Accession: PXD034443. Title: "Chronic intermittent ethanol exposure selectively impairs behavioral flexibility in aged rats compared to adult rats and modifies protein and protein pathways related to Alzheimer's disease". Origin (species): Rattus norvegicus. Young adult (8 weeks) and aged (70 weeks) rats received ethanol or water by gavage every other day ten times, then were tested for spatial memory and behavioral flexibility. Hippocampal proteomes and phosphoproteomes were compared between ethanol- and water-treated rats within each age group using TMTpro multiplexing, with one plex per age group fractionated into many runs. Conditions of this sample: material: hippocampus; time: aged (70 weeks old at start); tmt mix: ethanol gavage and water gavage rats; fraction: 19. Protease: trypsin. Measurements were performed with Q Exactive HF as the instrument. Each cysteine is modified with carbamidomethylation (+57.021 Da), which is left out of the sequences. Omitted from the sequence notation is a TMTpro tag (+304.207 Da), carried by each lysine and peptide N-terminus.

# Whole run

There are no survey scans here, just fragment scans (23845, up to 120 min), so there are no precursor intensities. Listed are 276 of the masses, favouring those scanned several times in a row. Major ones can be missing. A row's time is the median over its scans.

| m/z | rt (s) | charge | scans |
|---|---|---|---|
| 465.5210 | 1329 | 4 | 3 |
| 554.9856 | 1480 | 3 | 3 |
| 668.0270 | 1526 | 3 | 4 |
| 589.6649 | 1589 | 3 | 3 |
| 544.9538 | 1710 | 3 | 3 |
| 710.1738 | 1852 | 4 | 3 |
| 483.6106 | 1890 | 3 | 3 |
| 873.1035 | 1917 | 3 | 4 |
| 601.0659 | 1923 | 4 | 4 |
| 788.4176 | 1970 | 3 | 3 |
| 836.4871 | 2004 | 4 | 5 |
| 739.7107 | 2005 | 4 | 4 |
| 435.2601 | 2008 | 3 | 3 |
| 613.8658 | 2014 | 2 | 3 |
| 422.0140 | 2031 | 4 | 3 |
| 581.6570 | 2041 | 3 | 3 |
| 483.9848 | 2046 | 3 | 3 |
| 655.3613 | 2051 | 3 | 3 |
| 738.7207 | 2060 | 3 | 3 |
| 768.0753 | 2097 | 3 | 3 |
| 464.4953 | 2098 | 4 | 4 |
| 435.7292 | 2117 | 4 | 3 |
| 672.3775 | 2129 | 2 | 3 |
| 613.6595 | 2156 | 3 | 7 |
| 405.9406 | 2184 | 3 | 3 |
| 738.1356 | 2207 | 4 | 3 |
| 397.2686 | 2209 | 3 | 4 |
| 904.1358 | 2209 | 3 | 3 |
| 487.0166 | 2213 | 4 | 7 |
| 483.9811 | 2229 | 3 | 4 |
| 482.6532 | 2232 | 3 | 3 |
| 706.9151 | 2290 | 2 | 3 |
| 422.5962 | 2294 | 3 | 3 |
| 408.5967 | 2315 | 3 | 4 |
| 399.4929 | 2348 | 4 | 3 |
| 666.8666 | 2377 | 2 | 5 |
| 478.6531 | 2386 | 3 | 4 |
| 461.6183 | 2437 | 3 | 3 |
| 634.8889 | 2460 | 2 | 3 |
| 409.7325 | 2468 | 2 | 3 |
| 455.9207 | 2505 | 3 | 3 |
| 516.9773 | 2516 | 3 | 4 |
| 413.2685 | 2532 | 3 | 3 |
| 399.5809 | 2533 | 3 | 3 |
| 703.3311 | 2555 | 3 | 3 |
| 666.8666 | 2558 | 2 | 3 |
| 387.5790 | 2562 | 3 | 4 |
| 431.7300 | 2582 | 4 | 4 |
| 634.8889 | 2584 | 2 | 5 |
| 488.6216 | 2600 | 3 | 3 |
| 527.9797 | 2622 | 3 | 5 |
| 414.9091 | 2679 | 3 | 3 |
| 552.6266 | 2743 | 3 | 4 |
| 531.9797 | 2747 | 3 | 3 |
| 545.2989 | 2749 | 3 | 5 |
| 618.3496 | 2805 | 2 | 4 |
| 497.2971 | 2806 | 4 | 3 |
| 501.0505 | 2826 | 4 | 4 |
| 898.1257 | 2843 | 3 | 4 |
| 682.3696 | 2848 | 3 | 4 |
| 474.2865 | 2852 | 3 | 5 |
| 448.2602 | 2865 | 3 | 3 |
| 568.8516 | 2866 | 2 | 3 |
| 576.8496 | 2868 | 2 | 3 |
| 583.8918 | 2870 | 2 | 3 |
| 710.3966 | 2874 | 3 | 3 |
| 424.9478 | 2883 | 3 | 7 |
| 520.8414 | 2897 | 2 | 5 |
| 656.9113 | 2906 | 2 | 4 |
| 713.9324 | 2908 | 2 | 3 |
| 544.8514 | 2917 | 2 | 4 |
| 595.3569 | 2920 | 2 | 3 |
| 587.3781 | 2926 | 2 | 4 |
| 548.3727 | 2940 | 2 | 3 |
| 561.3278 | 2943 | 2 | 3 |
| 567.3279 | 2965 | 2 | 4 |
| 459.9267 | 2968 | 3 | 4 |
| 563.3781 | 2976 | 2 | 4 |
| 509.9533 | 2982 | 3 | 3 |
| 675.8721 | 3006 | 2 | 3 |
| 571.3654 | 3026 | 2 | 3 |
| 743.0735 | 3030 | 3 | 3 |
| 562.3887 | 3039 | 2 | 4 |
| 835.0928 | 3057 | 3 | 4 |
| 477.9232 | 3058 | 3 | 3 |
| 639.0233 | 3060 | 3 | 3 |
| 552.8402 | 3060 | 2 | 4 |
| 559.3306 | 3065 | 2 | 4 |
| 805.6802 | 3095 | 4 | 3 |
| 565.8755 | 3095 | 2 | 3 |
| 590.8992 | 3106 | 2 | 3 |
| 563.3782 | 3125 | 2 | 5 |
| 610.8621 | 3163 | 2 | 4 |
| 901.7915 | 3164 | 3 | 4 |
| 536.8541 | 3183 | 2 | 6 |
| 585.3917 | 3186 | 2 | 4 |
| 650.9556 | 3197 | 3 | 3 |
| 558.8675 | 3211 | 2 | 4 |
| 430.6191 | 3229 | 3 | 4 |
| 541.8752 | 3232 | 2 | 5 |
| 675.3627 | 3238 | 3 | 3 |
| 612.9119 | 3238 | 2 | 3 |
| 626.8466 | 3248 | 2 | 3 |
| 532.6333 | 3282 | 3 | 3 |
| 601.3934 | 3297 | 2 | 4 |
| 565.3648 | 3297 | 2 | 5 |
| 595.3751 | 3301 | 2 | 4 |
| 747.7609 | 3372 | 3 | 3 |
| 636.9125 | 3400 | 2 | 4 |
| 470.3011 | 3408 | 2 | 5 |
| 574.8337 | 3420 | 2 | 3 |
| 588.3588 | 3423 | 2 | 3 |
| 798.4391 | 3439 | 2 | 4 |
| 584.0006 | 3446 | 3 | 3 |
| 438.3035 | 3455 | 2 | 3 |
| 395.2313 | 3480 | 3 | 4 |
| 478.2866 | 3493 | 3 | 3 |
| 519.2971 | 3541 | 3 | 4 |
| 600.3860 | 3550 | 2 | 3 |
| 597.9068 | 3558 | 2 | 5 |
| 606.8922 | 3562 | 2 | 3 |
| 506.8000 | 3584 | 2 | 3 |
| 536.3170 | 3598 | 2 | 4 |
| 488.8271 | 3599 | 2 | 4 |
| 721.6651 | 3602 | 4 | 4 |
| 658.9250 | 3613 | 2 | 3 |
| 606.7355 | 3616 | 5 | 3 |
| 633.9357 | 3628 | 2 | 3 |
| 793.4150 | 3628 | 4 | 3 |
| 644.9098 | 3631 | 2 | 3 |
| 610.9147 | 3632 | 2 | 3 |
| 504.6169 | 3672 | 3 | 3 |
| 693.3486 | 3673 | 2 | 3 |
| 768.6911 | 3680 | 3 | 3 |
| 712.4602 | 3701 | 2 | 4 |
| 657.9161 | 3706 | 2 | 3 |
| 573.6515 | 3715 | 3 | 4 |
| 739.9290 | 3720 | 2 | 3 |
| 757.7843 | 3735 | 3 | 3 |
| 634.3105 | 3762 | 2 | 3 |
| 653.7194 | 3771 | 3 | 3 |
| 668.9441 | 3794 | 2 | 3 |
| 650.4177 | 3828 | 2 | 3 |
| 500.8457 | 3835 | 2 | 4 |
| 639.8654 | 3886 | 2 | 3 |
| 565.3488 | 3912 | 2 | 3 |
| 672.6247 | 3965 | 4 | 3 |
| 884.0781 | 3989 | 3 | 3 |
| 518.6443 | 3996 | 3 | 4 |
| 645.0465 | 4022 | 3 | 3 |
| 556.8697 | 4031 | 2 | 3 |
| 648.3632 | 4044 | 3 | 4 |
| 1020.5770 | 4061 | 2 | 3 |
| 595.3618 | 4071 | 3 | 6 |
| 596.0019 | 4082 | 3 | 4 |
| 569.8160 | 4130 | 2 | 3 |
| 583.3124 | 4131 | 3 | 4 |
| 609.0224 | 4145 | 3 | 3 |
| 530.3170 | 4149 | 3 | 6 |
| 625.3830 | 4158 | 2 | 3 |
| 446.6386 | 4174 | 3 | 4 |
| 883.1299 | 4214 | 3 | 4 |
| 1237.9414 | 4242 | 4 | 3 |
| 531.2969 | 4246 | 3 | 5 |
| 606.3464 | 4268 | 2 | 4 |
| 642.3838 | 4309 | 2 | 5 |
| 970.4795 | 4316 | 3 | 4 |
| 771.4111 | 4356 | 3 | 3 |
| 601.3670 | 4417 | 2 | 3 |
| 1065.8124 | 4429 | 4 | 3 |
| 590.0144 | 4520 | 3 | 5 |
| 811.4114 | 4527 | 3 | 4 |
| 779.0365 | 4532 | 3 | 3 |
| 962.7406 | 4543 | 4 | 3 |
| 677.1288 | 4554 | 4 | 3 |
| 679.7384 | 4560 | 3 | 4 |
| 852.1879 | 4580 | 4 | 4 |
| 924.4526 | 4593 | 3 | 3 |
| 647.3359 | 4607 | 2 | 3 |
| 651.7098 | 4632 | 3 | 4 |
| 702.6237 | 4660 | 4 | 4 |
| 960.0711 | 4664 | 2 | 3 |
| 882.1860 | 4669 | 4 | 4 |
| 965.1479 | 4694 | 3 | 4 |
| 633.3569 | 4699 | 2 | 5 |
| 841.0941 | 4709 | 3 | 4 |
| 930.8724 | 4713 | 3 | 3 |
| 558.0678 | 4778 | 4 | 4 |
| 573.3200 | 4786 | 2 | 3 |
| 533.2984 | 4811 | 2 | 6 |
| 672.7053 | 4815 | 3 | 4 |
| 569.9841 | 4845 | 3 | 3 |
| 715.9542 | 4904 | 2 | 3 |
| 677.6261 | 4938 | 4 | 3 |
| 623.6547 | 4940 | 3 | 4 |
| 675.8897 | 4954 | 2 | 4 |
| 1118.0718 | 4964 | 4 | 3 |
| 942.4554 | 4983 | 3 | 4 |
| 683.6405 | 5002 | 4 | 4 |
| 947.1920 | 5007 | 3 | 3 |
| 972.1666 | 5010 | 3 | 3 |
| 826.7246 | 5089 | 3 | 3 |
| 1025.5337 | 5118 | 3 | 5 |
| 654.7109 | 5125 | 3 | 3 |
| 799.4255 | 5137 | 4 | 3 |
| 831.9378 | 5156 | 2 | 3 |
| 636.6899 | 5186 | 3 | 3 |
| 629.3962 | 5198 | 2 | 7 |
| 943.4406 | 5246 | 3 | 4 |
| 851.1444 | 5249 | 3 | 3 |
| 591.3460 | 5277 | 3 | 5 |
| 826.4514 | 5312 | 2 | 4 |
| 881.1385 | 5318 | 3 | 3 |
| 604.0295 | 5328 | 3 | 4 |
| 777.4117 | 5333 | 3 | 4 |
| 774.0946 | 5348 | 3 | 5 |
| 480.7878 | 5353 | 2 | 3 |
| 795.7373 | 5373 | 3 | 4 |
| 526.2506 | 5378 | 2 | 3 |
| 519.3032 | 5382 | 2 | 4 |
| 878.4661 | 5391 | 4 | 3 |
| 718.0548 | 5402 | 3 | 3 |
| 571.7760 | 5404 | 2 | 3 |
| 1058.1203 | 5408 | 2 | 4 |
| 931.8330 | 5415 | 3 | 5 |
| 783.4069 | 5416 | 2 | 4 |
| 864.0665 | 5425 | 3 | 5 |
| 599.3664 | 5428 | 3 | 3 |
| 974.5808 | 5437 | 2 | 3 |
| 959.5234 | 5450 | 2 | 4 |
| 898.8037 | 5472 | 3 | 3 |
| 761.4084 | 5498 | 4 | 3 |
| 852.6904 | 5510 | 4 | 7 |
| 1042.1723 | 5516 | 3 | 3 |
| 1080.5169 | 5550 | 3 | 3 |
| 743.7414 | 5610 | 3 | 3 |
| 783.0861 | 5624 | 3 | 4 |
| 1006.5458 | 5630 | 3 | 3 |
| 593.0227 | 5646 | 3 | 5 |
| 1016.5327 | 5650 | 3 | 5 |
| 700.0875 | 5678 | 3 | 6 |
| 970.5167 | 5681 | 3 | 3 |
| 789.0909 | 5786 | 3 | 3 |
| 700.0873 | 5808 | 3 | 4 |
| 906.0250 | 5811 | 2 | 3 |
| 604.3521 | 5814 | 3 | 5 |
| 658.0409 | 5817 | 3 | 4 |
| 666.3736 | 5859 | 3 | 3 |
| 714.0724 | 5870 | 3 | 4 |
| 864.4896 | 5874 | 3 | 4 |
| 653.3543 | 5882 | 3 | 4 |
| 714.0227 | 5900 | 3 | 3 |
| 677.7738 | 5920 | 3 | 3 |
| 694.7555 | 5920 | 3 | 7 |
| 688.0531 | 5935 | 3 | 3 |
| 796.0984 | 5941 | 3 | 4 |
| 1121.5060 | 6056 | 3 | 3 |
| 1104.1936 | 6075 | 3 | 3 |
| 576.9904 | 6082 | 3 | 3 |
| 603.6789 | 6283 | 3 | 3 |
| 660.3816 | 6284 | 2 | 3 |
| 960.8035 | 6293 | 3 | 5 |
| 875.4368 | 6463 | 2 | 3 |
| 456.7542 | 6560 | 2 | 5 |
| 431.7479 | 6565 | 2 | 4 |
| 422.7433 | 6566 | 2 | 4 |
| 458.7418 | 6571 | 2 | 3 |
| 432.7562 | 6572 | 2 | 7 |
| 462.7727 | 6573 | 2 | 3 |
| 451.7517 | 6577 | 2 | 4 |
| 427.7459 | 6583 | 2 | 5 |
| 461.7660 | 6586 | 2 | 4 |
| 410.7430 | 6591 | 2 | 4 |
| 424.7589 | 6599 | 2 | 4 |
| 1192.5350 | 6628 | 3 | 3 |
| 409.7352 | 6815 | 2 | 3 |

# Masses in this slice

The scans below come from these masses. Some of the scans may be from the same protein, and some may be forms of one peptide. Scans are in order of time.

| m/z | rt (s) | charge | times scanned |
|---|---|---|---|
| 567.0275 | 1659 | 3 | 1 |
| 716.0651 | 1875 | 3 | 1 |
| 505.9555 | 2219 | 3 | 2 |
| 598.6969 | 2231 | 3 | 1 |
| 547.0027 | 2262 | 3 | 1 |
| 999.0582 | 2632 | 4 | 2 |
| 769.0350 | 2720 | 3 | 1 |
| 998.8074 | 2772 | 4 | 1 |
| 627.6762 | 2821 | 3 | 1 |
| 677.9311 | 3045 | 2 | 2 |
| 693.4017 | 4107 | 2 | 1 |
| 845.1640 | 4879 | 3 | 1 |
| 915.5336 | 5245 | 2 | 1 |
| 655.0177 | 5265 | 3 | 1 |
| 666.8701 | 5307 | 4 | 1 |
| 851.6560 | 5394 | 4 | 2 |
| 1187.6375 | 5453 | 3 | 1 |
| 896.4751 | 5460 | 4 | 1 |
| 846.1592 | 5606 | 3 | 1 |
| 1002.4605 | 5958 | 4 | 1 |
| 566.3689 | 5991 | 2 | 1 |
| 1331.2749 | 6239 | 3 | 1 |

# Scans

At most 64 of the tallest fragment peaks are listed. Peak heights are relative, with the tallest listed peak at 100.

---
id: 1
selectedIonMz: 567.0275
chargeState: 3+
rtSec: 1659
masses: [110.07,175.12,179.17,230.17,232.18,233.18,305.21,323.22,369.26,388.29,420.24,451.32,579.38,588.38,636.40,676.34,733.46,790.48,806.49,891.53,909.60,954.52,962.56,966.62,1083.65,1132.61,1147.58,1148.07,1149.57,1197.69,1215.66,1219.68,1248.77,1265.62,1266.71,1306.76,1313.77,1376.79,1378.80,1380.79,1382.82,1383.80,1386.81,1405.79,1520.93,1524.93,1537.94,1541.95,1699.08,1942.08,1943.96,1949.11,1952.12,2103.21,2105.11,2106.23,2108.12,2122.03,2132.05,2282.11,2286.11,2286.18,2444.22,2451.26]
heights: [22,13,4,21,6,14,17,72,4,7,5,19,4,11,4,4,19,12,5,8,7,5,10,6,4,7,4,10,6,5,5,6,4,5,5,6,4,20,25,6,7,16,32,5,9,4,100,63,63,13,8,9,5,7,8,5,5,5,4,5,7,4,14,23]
Ions assigned: 305.21 -> intact tag | 369.26 -> b1^2 | 451.32 -> y1 | 579.38 -> y2 | 636.40 -> y3 | 733.46 -> y4 | 790.48 -> y5 | 891.53 -> y6 | 909.60 -> b3 | 962.56 -> y7 | 966.62 -> b4 | 1699.08 -> parent
Top candidate: KATGPGQK, probability 90%
From: Large ribosomal subunit protein eL14 (Rpl14, Q63507)

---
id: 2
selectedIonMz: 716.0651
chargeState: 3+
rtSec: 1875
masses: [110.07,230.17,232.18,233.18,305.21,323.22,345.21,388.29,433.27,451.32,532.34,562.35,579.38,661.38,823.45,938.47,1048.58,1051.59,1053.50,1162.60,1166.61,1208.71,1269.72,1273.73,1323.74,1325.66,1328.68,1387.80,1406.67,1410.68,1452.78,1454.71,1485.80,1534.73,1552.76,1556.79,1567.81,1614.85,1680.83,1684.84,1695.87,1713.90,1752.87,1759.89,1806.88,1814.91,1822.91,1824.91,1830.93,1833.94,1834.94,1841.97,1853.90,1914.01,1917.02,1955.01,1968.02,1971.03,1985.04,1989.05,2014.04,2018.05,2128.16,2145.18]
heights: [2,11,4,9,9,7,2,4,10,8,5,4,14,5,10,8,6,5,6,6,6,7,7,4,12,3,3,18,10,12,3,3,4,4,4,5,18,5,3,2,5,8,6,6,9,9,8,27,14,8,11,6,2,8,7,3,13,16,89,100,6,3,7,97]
Ions assigned: 305.21 -> intact tag | 433.27 -> b1 | 451.32 -> y1 | 532.34 -> b2 | 562.35 -> y2-17 | 579.38 -> y2 | 661.38 -> b3 | 823.45 -> y4 | 938.47 -> y5 | 1053.50 -> y6 | 1208.71 -> b5 | 1323.74 -> b6 | 1452.78 -> b7 | 1485.80 -> y7 | 1567.81 -> b8 | 1614.85 -> y8 | 1695.87 -> b9 | 1713.90 -> y9
Top candidate: QVEKN[Deamidated]DEDQK, probability 99%
From: Neuromodulin (Gap43, P07936)

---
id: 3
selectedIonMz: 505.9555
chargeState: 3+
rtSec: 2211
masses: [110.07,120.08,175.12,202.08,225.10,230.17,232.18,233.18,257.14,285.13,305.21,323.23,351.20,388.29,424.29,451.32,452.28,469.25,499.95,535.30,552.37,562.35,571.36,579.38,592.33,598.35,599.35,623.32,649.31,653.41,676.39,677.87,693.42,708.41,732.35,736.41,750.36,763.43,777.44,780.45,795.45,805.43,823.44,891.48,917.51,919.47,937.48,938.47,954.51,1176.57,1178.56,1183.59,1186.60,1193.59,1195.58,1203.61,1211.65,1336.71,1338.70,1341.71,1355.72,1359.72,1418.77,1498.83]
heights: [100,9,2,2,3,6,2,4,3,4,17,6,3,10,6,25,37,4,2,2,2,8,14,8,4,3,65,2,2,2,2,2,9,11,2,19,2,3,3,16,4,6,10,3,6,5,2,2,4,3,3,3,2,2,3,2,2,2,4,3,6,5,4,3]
Ions assigned: 110.07 -> imm H | 120.08 -> imm F | 202.08 -> internal SN | 225.10 -> internal HS | 257.14 -> internal FH-28 | 285.13 -> internal FH | 305.21 -> intact tag | 424.29 -> a1 | 451.32 -> y1 | 452.28 -> b1 | 469.25 -> b5^2 | 499.95 -> parent-18^3 | 562.35 -> y2-17 | 571.36 -> a2 | 579.38 -> y2 | 599.35 -> b2 | 676.39 -> y3-17 | 693.42 -> y3 | 708.41 -> a3 | 736.41 -> b3 | 763.43 -> y4-17 | 780.45 -> y4 | 795.45 -> a4 | 805.43 -> b4-18 | 823.44 -> b4 | 917.51 -> y5 | 919.47 -> b5-18 | 937.48 -> b5
Top candidate: FFHSNQK, probability 99%
From: N-alpha-acetyltransferase 25, NatB auxiliary subunit (Naa25, Q6QI44)

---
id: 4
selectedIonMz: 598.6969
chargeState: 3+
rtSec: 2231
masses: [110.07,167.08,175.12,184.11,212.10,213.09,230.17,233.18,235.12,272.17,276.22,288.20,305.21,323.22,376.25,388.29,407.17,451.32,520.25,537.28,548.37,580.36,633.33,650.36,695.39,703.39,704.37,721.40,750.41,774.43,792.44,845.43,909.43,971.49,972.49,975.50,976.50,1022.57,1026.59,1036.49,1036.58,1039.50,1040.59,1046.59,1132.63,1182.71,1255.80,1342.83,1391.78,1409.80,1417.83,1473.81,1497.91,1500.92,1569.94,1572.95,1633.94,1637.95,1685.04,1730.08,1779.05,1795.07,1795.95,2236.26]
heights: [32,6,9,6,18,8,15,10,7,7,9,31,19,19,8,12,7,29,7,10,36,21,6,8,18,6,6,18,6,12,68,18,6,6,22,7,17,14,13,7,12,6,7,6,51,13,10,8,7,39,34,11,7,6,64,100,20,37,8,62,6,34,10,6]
Ions assigned: 305.21 -> intact tag | 451.32 -> y1 | 548.37 -> y2 | 750.41 -> b4-64 | 1182.71 -> b5-64 | 1255.80 -> y5 | 1342.83 -> y6
Top candidate: M[Oxidation]SFQKPK, probability 90%
From: Oxidation resistance protein 1 (Oxr1, Q4V8B0)

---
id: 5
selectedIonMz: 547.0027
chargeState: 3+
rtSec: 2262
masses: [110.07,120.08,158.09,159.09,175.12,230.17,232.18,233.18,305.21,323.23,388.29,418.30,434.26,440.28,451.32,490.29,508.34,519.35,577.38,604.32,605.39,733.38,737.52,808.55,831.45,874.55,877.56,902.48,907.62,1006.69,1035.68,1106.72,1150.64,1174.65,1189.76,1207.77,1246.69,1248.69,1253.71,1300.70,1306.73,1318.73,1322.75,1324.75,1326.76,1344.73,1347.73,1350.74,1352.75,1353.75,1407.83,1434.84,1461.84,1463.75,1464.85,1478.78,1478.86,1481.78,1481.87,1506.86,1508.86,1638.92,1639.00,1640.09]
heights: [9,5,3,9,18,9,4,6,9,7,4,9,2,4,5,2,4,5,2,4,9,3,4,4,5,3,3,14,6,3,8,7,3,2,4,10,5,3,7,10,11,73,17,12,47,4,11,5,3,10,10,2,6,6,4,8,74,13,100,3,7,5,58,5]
Ions assigned: 158.09 -> y1-17 | 159.09 -> imm W | 175.12 -> y1 | 305.21 -> intact tag | 604.32 -> y5 | 737.52 -> b1 | 808.55 -> b2 | 831.45 -> y7 | 902.48 -> y8 | 907.62 -> b3 | 1035.68 -> b4 | 1106.72 -> b5 | 1189.76 -> b6-18 | 1207.77 -> b6 | 1639.00 -> parent
Top candidate: KAVQATWAR, probability 90%
From: Cytoglobin (Cygb, Q921A4)

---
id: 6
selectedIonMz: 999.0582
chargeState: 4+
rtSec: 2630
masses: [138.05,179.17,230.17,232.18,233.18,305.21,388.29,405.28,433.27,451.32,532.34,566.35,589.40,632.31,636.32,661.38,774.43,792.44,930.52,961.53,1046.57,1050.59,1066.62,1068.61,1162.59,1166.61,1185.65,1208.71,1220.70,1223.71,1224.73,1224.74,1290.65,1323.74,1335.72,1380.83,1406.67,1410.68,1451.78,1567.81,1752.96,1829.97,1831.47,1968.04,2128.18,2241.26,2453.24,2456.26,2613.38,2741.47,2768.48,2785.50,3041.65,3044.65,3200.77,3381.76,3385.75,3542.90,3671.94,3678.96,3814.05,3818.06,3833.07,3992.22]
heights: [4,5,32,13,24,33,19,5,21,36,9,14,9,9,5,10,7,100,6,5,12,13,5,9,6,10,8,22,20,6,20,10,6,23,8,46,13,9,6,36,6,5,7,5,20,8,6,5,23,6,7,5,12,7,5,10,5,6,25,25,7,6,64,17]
Relative to scan 2, the neutral mass is about 1847.03 Da heavier. The peaks in common include scan 2's b1, b2, b3, b5, b6, b8 and y1. Moved by the same mass: scan 2's b9 to 3542.90 (b20 here), y5 to 2785.50 (y16 here).
Ions assigned: 305.21 -> intact tag | 405.28 -> a1 | 433.27 -> b1 | 451.32 -> y1 | 532.34 -> b2 | 566.35 -> y2 | 589.40 -> internal GVK | 661.38 -> b3 | 774.43 -> y4-18 | 792.44 -> y4 | 1185.65 -> b12^2 | 1208.71 -> b5 | 1224.74 -> y5 | 1323.74 -> b6 | 1380.83 -> y7 | 1567.81 -> b8 | 1752.96 -> y10 | 2128.18 -> b10 | 2241.26 -> b11 | 2613.38 -> b14 | 2768.48 -> y16-17 | 2785.50 -> y16 | 3542.90 -> b20
Top candidate: QVEKN[Deamidated]DEDQKIEQDGVKPEDK, probability 99%
From: Neuromodulin (Gap43, P07936)

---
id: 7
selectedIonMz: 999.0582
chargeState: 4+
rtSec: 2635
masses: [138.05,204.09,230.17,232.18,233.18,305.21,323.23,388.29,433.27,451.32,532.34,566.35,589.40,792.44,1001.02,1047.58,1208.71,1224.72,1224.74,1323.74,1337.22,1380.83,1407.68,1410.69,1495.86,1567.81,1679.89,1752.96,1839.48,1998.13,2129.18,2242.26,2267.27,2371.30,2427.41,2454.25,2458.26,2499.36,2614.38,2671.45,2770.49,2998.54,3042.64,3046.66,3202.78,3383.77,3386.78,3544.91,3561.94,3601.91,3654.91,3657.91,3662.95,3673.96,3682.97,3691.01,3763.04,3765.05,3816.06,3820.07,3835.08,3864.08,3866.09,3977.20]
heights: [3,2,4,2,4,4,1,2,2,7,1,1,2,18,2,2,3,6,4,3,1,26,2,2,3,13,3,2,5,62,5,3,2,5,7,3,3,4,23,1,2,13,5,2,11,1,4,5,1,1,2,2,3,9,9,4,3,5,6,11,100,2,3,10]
Same precursor as scan 6 and at about the same time. The peaks in common include that scan's b6, b8, y1, y2, y4, y5, y7 and y10.
Ions assigned: 305.21 -> intact tag | 433.27 -> b1 | 451.32 -> y1 | 532.34 -> b2 | 566.35 -> y2 | 792.44 -> y4 | 1208.71 -> b5 | 1224.74 -> y5 | 1323.74 -> b6 | 1380.83 -> y7 | 1495.86 -> y8 | 1567.81 -> b8 | 1752.96 -> y10
Top candidate: QVEKN[Deamidated]DEDQKIEQDGVKPEDK, probability 99%
From: Neuromodulin (Gap43, P07936)

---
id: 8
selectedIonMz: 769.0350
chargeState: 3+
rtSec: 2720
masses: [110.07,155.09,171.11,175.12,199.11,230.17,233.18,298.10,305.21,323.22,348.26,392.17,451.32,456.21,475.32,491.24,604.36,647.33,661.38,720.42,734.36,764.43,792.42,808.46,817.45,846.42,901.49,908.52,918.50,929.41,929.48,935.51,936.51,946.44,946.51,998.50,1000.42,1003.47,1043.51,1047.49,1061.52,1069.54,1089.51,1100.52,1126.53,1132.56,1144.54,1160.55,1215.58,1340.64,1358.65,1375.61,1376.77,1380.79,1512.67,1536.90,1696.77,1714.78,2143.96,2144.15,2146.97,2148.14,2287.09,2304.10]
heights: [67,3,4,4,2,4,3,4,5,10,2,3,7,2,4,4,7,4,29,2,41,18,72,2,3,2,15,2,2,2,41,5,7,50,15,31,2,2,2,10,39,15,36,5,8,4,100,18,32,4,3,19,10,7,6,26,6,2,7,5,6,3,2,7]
Ions assigned: 110.07 -> imm H | 171.11 -> internal PT-28 | 175.12 -> y1 | 199.11 -> internal PT | 298.10 -> internal HC | 305.21 -> intact tag | 392.17 -> y3 | 456.21 -> internal PDSGV | 475.32 -> b2 | 491.24 -> y4 | 604.36 -> b3 | 647.33 -> y6 | 661.38 -> b4 | 734.36 -> y7 | 764.43 -> a5 | 792.42 -> b5 | 901.49 -> a6 | 929.41 -> y9-17 | 929.48 -> b6 | 946.44 -> y9 | 1047.49 -> y10 | 1061.52 -> a7 | 1089.51 -> b7 | 1126.53 -> y11-18 | 1132.56 -> a8 | 1144.54 -> y11 | 1160.55 -> b8 | 1215.58 -> y12 | 1340.64 -> b10-18 | 1358.65 -> b10 | 1375.61 -> y13 | 1512.67 -> y14 | 1696.77 -> b14-18 | 1714.78 -> b14
Top candidate: GLEGMHCAPTPDSGVVCGR selected as M+1, probability 99%
From: Neuronal acetylcholine receptor subunit alpha-7 (Chrna7, Q05941)

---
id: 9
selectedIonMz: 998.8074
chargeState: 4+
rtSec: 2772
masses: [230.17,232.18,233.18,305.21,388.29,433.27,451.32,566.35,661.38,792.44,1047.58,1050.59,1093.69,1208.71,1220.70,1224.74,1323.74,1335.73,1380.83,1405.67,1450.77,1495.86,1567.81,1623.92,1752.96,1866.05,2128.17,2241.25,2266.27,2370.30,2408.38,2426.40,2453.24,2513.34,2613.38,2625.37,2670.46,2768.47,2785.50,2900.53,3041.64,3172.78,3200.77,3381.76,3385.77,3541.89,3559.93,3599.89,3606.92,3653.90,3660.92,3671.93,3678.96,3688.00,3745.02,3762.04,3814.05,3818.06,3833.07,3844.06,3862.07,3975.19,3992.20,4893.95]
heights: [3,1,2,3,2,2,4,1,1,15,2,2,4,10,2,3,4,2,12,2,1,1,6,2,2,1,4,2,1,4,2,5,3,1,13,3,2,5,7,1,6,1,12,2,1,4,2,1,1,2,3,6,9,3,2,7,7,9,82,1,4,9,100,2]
Relative to scan 6, this peptide measures about 1.00 Da lighter. Recurring here: that scan's b3, y1, y2, y4, y5, y7, y10 and y16. Moved by the same mass: scan 6's b20 to 3541.89.
Ions assigned: 305.21 -> intact tag | 433.27 -> b1 | 451.32 -> y1 | 566.35 -> y2 | 661.38 -> b3 | 792.44 -> y4 | 1093.69 -> b4 | 1224.74 -> y5 | 1335.73 -> y15^2 | 1380.83 -> y7 | 1495.86 -> y8 | 1623.92 -> y9 | 1752.96 -> y10 | 1866.05 -> y11 | 2408.38 -> y13-18 | 2426.40 -> y13 | 2670.46 -> y15 | 2768.47 -> b16 | 2785.50 -> y16 | 3172.78 -> a17 | 3200.77 -> b17 | 3541.89 -> b20 | 3559.93 -> y20 | 3992.20 -> parent
Top candidate: QVEKNDEDQKIEQDGVKPEDK, probability 99%
From: Neuromodulin (Gap43, P07936)

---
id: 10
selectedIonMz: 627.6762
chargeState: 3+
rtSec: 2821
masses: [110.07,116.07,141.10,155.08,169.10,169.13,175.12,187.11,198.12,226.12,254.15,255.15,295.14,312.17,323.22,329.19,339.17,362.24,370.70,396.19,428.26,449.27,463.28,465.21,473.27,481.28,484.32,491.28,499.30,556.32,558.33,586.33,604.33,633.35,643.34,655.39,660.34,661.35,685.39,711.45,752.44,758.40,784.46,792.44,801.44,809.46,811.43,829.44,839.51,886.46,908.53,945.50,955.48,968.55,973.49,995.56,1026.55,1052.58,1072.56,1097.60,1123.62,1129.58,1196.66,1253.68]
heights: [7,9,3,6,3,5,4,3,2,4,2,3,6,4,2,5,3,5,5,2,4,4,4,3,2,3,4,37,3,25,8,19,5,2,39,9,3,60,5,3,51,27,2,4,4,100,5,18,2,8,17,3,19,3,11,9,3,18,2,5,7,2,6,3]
Ions assigned: 141.10 -> internal PA-28 | 155.08 -> internal GP | 169.10 -> internal PA | 175.12 -> y1 | 187.11 -> internal SV | 226.12 -> internal GPA | 254.15 -> internal VGP | 255.15 -> y2-17 | 312.17 -> y3-17 | 329.19 -> y3 | 339.17 -> internal P[Oxidation]GPA | 362.24 -> b1 | 396.19 -> internal P[Oxidation]GPAG | 428.26 -> y4 | 463.28 -> a2 | 473.27 -> b2-18 | 481.28 -> internal PVGAVG | 491.28 -> b2 | 499.30 -> y5 | 556.32 -> y6 | 604.33 -> b3 | 633.35 -> a4 | 643.34 -> b4-18 | 655.39 -> y7 | 661.35 -> b4 | 752.44 -> y8 | 758.40 -> b5 | 792.44 -> y9-17 | 801.44 -> a6 | 809.46 -> y9 | 811.43 -> b6-18 | 829.44 -> b6 | 886.46 -> b7 | 908.53 -> y10 | 945.50 -> a8 | 955.48 -> b8-18 | 973.49 -> b8 | 995.56 -> y11 | 1052.58 -> y12 | 1072.56 -> b9 | 1123.62 -> y13 | 1129.58 -> b10
Top candidate: GEP[Oxidation]GPAGSVGPVGAVGPR, probability 90%
From: Collagen alpha-2(I) chain (Col1a2, P02466)

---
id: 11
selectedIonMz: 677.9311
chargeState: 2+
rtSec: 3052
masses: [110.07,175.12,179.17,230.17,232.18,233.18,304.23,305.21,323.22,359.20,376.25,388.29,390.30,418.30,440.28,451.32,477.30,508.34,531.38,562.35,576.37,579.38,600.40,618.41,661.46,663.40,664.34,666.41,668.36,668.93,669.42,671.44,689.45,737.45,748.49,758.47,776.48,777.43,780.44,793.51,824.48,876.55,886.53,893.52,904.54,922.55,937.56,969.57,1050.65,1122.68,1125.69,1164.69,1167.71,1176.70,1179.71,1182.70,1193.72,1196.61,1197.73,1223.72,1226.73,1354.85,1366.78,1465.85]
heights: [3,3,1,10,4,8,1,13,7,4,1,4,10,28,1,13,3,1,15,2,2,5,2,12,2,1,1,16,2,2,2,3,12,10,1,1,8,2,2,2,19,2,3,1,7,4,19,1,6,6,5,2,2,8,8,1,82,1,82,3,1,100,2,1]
Ions assigned: 305.21 -> intact tag | 390.30 -> a1 | 418.30 -> b1 | 451.32 -> y1 | 531.38 -> b2 | 562.35 -> y2-17 | 579.38 -> y2 | 600.40 -> b3-18 | 618.41 -> b3 | 661.46 -> a4 | 666.41 -> y3 | 668.93 -> parent-18^2 | 669.42 -> parent-17^2 | 671.44 -> b4-18 | 689.45 -> b4 | 737.45 -> y4 | 748.49 -> a5 | 758.47 -> b5-18 | 776.48 -> b5 | 824.48 -> y5 | 876.55 -> a6 | 886.53 -> b6-18 | 904.54 -> b6 | 937.56 -> y6 | 1354.85 -> parent
Top candidate: LLSASQK, probability 99%
From: Cytochrome c oxidase subunit 4 isoform 1, mitochondrial (Cox4i1, P10888)

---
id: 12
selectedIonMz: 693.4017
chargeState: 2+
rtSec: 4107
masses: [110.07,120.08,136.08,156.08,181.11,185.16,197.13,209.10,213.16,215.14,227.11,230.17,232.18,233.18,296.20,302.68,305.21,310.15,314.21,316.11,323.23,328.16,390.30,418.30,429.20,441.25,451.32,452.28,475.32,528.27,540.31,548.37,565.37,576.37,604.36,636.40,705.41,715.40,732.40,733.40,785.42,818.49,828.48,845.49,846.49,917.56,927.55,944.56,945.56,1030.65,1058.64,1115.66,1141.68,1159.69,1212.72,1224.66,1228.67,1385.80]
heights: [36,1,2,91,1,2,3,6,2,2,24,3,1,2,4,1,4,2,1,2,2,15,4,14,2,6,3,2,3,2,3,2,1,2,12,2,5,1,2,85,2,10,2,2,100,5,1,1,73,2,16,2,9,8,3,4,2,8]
Ions assigned: 110.07 -> imm H | 156.08 -> y1 | 185.16 -> internal IV-28 | 197.13 -> internal IT-18 | 209.10 -> y2-18 | 213.16 -> internal IV | 215.14 -> internal IT | 227.11 -> y2 | 296.20 -> internal VIT-18 | 305.21 -> intact tag | 310.15 -> y3-18 | 314.21 -> internal VIT | 316.11 -> internal GEE | 328.16 -> y3 | 390.30 -> a1 | 418.30 -> b1 | 429.20 -> internal GEEI | 441.25 -> y4 | 475.32 -> b2 | 540.31 -> y5 | 576.37 -> a3 | 604.36 -> b3 | 705.41 -> a4 | 715.40 -> b4-18 | 733.40 -> b4 | 818.49 -> a5 | 828.48 -> b5-18 | 846.49 -> b5 | 917.56 -> a6 | 927.55 -> b6-18 | 945.56 -> b6 | 1030.65 -> a7 | 1058.64 -> b7 | 1141.68 -> b8-18 | 1159.69 -> b8 | 1212.72 -> b9-18 | 1385.80 -> parent
Top candidate: IGEEIVITAH, probability 99%
From: Acyl-coenzyme A thioesterase 13 (Acot13, A6KLF5)

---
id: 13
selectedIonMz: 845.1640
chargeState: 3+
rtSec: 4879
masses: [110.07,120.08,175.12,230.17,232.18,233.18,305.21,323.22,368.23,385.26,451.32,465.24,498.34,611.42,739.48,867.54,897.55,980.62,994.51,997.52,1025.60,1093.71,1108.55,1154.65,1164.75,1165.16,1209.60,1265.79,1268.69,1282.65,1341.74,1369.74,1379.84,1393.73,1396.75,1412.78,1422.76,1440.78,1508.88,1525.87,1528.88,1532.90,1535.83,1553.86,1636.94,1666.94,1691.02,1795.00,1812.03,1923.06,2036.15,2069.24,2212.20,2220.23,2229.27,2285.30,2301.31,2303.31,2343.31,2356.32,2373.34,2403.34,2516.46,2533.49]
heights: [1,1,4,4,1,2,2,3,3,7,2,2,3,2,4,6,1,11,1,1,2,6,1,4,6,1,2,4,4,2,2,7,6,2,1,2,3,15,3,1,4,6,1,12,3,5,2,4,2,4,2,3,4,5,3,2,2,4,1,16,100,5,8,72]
Ions assigned: 175.12 -> y1 | 305.21 -> intact tag | 368.23 -> y3-17 | 385.26 -> y3 | 465.24 -> b1 | 498.34 -> y4 | 611.42 -> y5 | 739.48 -> y6 | 867.54 -> y7 | 897.55 -> b2 | 980.62 -> y8 | 1025.60 -> b3 | 1093.71 -> y9 | 1154.65 -> b4 | 1164.75 -> y10 | 1265.79 -> y11 | 1268.69 -> b5 | 1341.74 -> a6 | 1369.74 -> b6 | 1379.84 -> y12 | 1412.78 -> a7 | 1422.76 -> b7-18 | 1440.78 -> b7 | 1508.88 -> y13 | 1525.87 -> a8 | 1553.86 -> b8 | 1636.94 -> y14 | 1666.94 -> b9 | 1795.00 -> b10 | 1923.06 -> b11 | 2036.15 -> b12 | 2069.24 -> y15 | 2229.27 -> b14-17 | 2533.49 -> parent
Top candidate: CKQENTAILQQLLPLR, probability 99%
From: Neurolysin, mitochondrial (Nln, P42676)

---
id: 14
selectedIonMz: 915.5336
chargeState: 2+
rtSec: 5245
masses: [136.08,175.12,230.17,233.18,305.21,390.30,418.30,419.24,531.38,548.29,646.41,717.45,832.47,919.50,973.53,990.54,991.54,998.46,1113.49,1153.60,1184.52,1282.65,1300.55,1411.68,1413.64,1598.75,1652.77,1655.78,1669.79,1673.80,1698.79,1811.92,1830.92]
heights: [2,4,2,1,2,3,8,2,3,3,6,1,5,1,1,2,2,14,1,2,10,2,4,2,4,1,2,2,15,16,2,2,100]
Ions assigned: 305.21 -> intact tag | 390.30 -> a1 | 418.30 -> b1
Top candidate: LGLQDLFNSSK, probability 60%
From: Leukocyte elastase inhibitor A (Serpinb1a, Q4G075), if the peptide is right

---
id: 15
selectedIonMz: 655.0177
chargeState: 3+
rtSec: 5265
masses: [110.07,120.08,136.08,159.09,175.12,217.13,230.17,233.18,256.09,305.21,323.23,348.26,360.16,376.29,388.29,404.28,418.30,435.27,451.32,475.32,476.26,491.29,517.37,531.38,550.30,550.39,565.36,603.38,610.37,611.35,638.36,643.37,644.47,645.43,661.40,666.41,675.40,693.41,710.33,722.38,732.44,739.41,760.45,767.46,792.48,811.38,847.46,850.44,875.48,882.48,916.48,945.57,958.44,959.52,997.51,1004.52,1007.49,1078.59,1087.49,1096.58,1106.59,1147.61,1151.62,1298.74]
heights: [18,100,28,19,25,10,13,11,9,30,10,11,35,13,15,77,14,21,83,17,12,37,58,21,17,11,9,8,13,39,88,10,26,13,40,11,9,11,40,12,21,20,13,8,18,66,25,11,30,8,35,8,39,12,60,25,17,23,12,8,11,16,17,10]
Ions assigned: 120.08 -> imm F | 159.09 -> imm W | 305.21 -> intact tag | 360.16 -> internal PFD | 451.32 -> y1 | 491.29 -> b1 | 610.37 -> a2 | 611.35 -> y2 | 638.36 -> b2 | 722.38 -> y3-17 | 739.41 -> y3 | 850.44 -> y4-17 | 882.48 -> b4 | 997.51 -> b5 | 1096.58 -> b6
Top candidate: WFPFDVQQCK, probability 99%
From: Neuronal acetylcholine receptor subunit alpha-7 (Chrna7, Q05941)
Probably mixed in: VLQDDEFTCDLFR, 3+, precursor 654.66. Ions: 175.12 -> y1 | 435.27 -> y3 | 517.37 -> b2 | 550.30 -> y4 | 645.43 -> b3 | 710.33 -> y5 | 760.45 -> b4 | 811.38 -> y6 | 875.48 -> b5 | 958.44 -> y7 | 1004.52 -> b6 | 1087.49 -> y8

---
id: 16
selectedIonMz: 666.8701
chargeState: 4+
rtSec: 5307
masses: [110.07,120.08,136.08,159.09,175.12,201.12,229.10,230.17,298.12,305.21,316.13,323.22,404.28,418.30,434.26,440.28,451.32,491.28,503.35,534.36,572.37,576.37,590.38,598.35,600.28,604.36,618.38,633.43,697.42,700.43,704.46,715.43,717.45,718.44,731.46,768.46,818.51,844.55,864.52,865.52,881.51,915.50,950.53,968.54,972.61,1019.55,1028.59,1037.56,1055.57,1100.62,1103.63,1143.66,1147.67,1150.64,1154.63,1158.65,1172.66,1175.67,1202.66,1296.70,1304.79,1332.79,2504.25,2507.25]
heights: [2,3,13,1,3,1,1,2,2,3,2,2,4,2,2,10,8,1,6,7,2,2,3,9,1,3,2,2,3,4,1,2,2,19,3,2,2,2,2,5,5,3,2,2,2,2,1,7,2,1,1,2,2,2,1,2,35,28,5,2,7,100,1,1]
Ions assigned: 136.08 -> imm Y | 298.12 -> internal SPM-18 | 305.21 -> intact tag | 316.13 -> internal SPM | 404.28 -> b1 | 451.32 -> y1 | 503.35 -> b2 | 534.36 -> y2-64 | 572.37 -> b3-18 | 590.38 -> b3 | 598.35 -> y2 | 600.28 -> internal PMSVNA | 633.43 -> y3-64 | 697.42 -> y3 | 700.43 -> b4-18 | 704.46 -> y4-64 | 718.44 -> b4 | 768.46 -> y4 | 818.51 -> y5-64 | 881.51 -> b5 | 950.53 -> b6-18 | 968.54 -> b6 | 1037.56 -> b7-18 | 1055.57 -> b7 | 1150.64 -> b8-18 | 1296.70 -> y9
Top candidate: VVSQYSSLLSPMSVNAVM[Oxidation]K, probability 99%
From: T-complex protein 1 subunit delta (Cct4, Q7TPB1)

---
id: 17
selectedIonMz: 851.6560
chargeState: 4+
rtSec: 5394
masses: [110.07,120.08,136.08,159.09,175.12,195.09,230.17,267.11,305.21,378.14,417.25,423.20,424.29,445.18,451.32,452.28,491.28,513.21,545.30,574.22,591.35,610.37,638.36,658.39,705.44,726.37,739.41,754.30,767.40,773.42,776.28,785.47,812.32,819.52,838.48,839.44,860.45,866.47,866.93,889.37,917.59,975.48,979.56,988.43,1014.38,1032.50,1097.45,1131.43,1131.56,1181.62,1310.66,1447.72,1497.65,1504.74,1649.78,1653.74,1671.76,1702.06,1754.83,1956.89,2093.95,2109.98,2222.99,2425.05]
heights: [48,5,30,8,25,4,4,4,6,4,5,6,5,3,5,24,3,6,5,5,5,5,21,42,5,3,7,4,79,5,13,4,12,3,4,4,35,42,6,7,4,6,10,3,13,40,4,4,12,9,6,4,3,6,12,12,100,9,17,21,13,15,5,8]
Ions assigned: no assignments
Top candidate: no reliable match

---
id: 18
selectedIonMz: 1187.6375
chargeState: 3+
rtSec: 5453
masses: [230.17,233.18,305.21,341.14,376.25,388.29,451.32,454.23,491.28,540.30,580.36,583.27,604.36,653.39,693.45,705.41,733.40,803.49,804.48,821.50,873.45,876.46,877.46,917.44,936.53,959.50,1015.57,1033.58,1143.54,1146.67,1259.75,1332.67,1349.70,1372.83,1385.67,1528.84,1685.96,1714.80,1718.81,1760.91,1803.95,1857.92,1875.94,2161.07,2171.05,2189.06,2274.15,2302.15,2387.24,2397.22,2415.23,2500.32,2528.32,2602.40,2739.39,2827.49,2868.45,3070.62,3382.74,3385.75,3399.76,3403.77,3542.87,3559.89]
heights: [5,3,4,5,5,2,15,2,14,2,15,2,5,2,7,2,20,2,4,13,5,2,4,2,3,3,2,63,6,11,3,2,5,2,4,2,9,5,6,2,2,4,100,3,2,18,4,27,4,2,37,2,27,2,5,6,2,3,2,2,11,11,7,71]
Ions assigned: 305.21 -> intact tag | 341.14 -> internal PDQ | 376.25 -> b1 | 451.32 -> y1 | 454.23 -> internal LPDQ | 491.28 -> b2 | 540.30 -> internal PSELL | 580.36 -> y2 | 583.27 -> internal PDQIE | 604.36 -> b3 | 653.39 -> internal PSELLL | 693.45 -> y3 | 705.41 -> a4 | 733.40 -> b4 | 803.49 -> y4-18 | 804.48 -> y4-17 | 821.50 -> y4 | 936.53 -> y5 | 959.50 -> b6 | 1015.57 -> y6-18 | 1033.58 -> y6 | 1146.67 -> y7 | 1259.75 -> y8 | 1332.67 -> b9-17 | 1349.70 -> b9 | 1372.83 -> y9 | 1685.96 -> y12 | 1760.91 -> b13 | 1857.92 -> b14-18 | 1875.94 -> b14 | 2161.07 -> a17 | 2171.05 -> b17-18 | 2189.06 -> b17 | 2274.15 -> a18 | 2302.15 -> b18 | 2387.24 -> a19 | 2397.22 -> b19-18 | 2415.23 -> b19 | 2500.32 -> a20 | 2528.32 -> b20 | 2602.40 -> y20 | 2868.45 -> b23 | 3070.62 -> y24
Top candidate: ADLEPESFRPNLSDPSELLLPDQIEK, probability 99%
From: Oxidation resistance protein 1 (Oxr1, Q4V8B0)

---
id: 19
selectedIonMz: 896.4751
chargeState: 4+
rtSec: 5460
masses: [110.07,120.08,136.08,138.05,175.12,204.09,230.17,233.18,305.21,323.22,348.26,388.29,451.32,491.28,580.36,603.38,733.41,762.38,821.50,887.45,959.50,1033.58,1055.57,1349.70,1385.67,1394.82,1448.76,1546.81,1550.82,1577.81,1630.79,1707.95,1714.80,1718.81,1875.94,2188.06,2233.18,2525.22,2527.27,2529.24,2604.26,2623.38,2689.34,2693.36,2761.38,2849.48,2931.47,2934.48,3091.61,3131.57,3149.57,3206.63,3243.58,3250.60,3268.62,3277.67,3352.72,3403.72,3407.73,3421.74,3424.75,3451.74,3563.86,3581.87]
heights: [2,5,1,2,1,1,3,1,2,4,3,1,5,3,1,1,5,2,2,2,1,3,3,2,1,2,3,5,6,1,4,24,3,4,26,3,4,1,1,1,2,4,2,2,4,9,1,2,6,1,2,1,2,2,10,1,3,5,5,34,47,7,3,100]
Ions assigned: 120.08 -> imm F | 305.21 -> intact tag | 348.26 -> a1 | 451.32 -> y1 | 491.28 -> b2 | 580.36 -> y2 | 733.41 -> b4 | 821.50 -> y4 | 959.50 -> b6 | 1055.57 -> y6 | 1349.70 -> b9 | 1394.82 -> y9 | 1546.81 -> y24^2 | 1707.95 -> y12 | 1875.94 -> b14
Top candidate: ADLEPESFRPNLSDPSELLLPDQIEK and a sodium ion in place of a proton (+21.982 Da), position not fixed by the fragments, probability 40%
From: Oxidation resistance protein 1 (Oxr1, Q4V8B0), if the peptide is right

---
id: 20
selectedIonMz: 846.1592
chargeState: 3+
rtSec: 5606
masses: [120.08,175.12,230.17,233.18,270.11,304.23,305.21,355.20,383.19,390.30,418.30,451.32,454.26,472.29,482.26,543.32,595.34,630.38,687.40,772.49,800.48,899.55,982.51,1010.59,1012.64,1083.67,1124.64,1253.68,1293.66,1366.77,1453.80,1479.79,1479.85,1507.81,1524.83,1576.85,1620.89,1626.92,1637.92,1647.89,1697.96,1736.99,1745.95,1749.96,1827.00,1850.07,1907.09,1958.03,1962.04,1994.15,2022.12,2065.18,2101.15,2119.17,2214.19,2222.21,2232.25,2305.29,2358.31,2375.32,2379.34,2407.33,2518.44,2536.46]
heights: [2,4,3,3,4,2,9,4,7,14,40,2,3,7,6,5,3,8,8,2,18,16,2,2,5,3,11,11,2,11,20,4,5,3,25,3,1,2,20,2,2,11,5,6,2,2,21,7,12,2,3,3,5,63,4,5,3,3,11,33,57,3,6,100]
Ions assigned: no assignments
Top candidate: unidentified

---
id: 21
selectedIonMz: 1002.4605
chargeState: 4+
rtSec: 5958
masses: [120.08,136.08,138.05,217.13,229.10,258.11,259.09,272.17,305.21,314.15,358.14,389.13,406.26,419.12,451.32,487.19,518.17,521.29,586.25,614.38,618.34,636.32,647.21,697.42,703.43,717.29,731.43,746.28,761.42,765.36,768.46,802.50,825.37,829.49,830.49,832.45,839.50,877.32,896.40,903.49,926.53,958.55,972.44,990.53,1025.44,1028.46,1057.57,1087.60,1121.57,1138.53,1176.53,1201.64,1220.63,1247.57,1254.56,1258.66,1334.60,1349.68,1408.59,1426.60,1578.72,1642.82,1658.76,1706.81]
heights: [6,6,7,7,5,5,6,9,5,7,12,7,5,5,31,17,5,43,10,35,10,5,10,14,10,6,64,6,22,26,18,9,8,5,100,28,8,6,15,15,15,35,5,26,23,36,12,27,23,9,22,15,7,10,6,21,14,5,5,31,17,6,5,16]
Ions assigned: 136.08 -> imm Y | 229.10 -> internal PM | 258.11 -> internal QE | 259.09 -> internal EE | 305.21 -> intact tag | 358.14 -> internal PME | 389.13 -> internal MCP | 406.26 -> b1 | 419.12 -> internal CEE | 451.32 -> y1 | 487.19 -> internal PMEE | 518.17 -> internal CPME | 521.29 -> b2 | 586.25 -> internal PMEEV | 614.38 -> y2 | 618.34 -> b3 | 697.42 -> y3-64 | 703.43 -> a4 | 717.29 -> internal PMEEVM | 731.43 -> b4 | 761.42 -> y3 | 768.46 -> y4-64 | 802.50 -> a5 | 830.49 -> b5 | 832.45 -> y4 | 839.50 -> y5-64 | 903.49 -> y5 | 926.53 -> y6-64 | 958.55 -> b6 | 990.53 -> y6 | 1057.57 -> y7-64 | 1087.60 -> b7 | 1121.57 -> y7 | 1201.64 -> b8 | 1220.63 -> y8 | 1258.66 -> b9 | 1349.68 -> y9 | 1642.82 -> y12-64 | 1658.76 -> b12-18 | 1706.81 -> y12
Top candidate: TDPLVQENGCEEYGIMCPMEEVMSAAM[Oxidation]YK, probability 99%
From: Oxidation resistance protein 1 (Oxr1, Q4V8B0)

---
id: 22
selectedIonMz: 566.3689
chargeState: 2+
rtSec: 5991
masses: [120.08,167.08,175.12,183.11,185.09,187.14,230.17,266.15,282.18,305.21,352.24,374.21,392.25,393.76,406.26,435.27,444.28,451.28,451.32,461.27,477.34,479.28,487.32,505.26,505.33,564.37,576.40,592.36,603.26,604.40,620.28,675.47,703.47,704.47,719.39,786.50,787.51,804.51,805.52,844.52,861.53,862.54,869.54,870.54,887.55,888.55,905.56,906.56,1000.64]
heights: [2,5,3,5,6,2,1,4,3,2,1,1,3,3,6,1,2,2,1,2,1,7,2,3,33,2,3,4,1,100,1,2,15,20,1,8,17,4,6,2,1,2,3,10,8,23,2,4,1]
Ions assigned: 167.08 -> internal SP-18 | 185.09 -> internal SP | 305.21 -> intact tag | 392.25 -> b1 | 477.34 -> a2 | 487.32 -> b2-18 | 505.33 -> b2 | 576.40 -> a3 | 604.40 -> b3 | 675.47 -> a4 | 703.47 -> b4 | 869.54 -> b6-18 | 887.55 -> b6 | 1000.64 -> b7
Top candidate: SIVVSPIL, probability 95%
From: Cadherin-13 (Cdh13, F1M7X3)

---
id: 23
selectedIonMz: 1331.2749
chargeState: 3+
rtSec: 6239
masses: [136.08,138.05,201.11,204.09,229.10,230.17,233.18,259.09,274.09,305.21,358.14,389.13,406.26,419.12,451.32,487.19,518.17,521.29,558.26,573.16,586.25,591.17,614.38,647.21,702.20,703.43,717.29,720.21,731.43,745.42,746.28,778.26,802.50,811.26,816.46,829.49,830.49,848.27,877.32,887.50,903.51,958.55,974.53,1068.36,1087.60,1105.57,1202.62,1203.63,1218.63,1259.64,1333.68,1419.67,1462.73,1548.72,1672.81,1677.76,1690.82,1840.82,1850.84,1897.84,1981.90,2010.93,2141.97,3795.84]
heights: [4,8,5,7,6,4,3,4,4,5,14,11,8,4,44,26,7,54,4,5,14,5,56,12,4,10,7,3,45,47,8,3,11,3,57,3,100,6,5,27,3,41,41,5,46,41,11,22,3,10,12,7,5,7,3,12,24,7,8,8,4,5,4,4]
Compared with scan 21, this peptide measures about 15.01 Da lighter. The peaks in common include scan 21's b1, b2, b4, b5, b6, b7, y1 and y2.
Ions assigned: 136.08 -> imm Y | 201.11 -> internal PM-28 | 229.10 -> internal PM | 259.09 -> internal EE | 305.21 -> intact tag | 358.14 -> internal PME | 389.13 -> internal MCP | 406.26 -> b1 | 419.12 -> internal CEE | 451.32 -> y1 | 487.19 -> internal PMEE | 518.17 -> internal CPME | 521.29 -> b2 | 586.25 -> internal PMEEV | 614.38 -> y2 | 703.43 -> a4 | 717.29 -> internal PMEEVM | 731.43 -> b4 | 745.42 -> y3 | 802.50 -> a5 | 816.46 -> y4 | 830.49 -> b5 | 887.50 -> y5 | 958.55 -> b6 | 974.53 -> y6 | 1087.60 -> b7 | 1105.57 -> y7 | 1202.62 -> b8 | 1259.64 -> b9 | 1333.68 -> y9 | 1419.67 -> b10 | 1462.73 -> y10 | 1548.72 -> b11 | 1672.81 -> y12-18 | 1677.76 -> b12 | 1690.82 -> y12 | 1840.82 -> b13 | 1850.84 -> y13 | 1897.84 -> b14 | 1981.90 -> y14 | 2010.93 -> b15 | 2141.97 -> b16
Top candidate: TDPLVQEN[Deamidated]GCEEYGIMCPMEEVMSAAMYK, probability 99%
From: Oxidation resistance protein 1 (Oxr1, Q4V8B0)

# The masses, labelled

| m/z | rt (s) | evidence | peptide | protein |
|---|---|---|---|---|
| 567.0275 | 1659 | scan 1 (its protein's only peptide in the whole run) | KATGPGQK | Rpl14 (rests on one peptide) |
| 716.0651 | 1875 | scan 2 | QVEKN[Deamidated]DEDQK | Gap43 |
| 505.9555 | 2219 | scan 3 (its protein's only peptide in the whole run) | FFHSNQK | Naa25 (rests on one peptide) |
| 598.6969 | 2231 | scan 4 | M[Oxidation]SFQKPK | Oxr1 |
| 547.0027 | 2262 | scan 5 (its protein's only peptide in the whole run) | KAVQATWAR | Cygb (rests on one peptide) |
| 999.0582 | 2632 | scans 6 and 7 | QVEKN[Deamidated]DEDQKIEQDGVKPEDK | Gap43 |
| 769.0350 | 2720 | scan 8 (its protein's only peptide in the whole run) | GLEGMHCAPTPDSGVVCGR selected as M+1 | Chrna7 (rests on one peptide) |
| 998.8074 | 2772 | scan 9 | QVEKNDEDQKIEQDGVKPEDK | Gap43 |
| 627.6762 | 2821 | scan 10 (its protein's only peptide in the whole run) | GEP[Oxidation]GPAGSVGPVGAVGPR | Col1a2 (rests on one peptide) |
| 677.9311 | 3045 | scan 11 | LLSASQK | Cox4i1 |
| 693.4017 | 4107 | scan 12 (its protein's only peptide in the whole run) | IGEEIVITAH | Acot13 (rests on one peptide) |
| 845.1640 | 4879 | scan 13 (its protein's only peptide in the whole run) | CKQENTAILQQLLPLR | Nln (rests on one peptide) |
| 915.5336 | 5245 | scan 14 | LGLQDLFNSSK (uncertain) | Serpinb1a, if the peptide is right |
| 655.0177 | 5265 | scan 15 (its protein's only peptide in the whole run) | WFPFDVQQCK | Chrna7 (rests on one peptide) |
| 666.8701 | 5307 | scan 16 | VVSQYSSLLSPMSVNAVM[Oxidation]K | Cct4 |
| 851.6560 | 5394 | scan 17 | not assigned | - |
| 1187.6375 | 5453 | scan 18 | ADLEPESFRPNLSDPSELLLPDQIEK | Oxr1 |
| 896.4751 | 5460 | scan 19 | ADLEPESFRPNLSDPSELLLPDQIEK with a sodium ion in place of a proton (+21.982 Da) (unlocalised) (only a guess) | Oxr1, if the peptide is right |
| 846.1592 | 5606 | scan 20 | not assigned | - |
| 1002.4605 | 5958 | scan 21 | TDPLVQENGCEEYGIMCPMEEVMSAAM[Oxidation]YK | Oxr1 |
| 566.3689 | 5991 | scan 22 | SIVVSPIL | Cdh13 |
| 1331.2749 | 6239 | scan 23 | TDPLVQEN[Deamidated]GCEEYGIMCPMEEVMSAAMYK | Oxr1 |

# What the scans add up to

- Scans 2, 6, 7 and 9: 2 peptides of Neuromodulin (Gap43, P07936). These scans cover residues 10-30 of its 226 residues.
- Scans 4, 18, 21 and 23: 3 peptides of Oxidation resistance protein 1 (Oxr1, Q4V8B0). These scans cover residues 82-88, 240-268 and 662-687 of its 839 residues. Scan 19 may belong here too.
- Scans 8 and 15: 2 peptides of Neuronal acetylcholine receptor subunit alpha-7 (Chrna7, Q05941). These scans cover residues 156-165 and 391-409 of its 502 residues.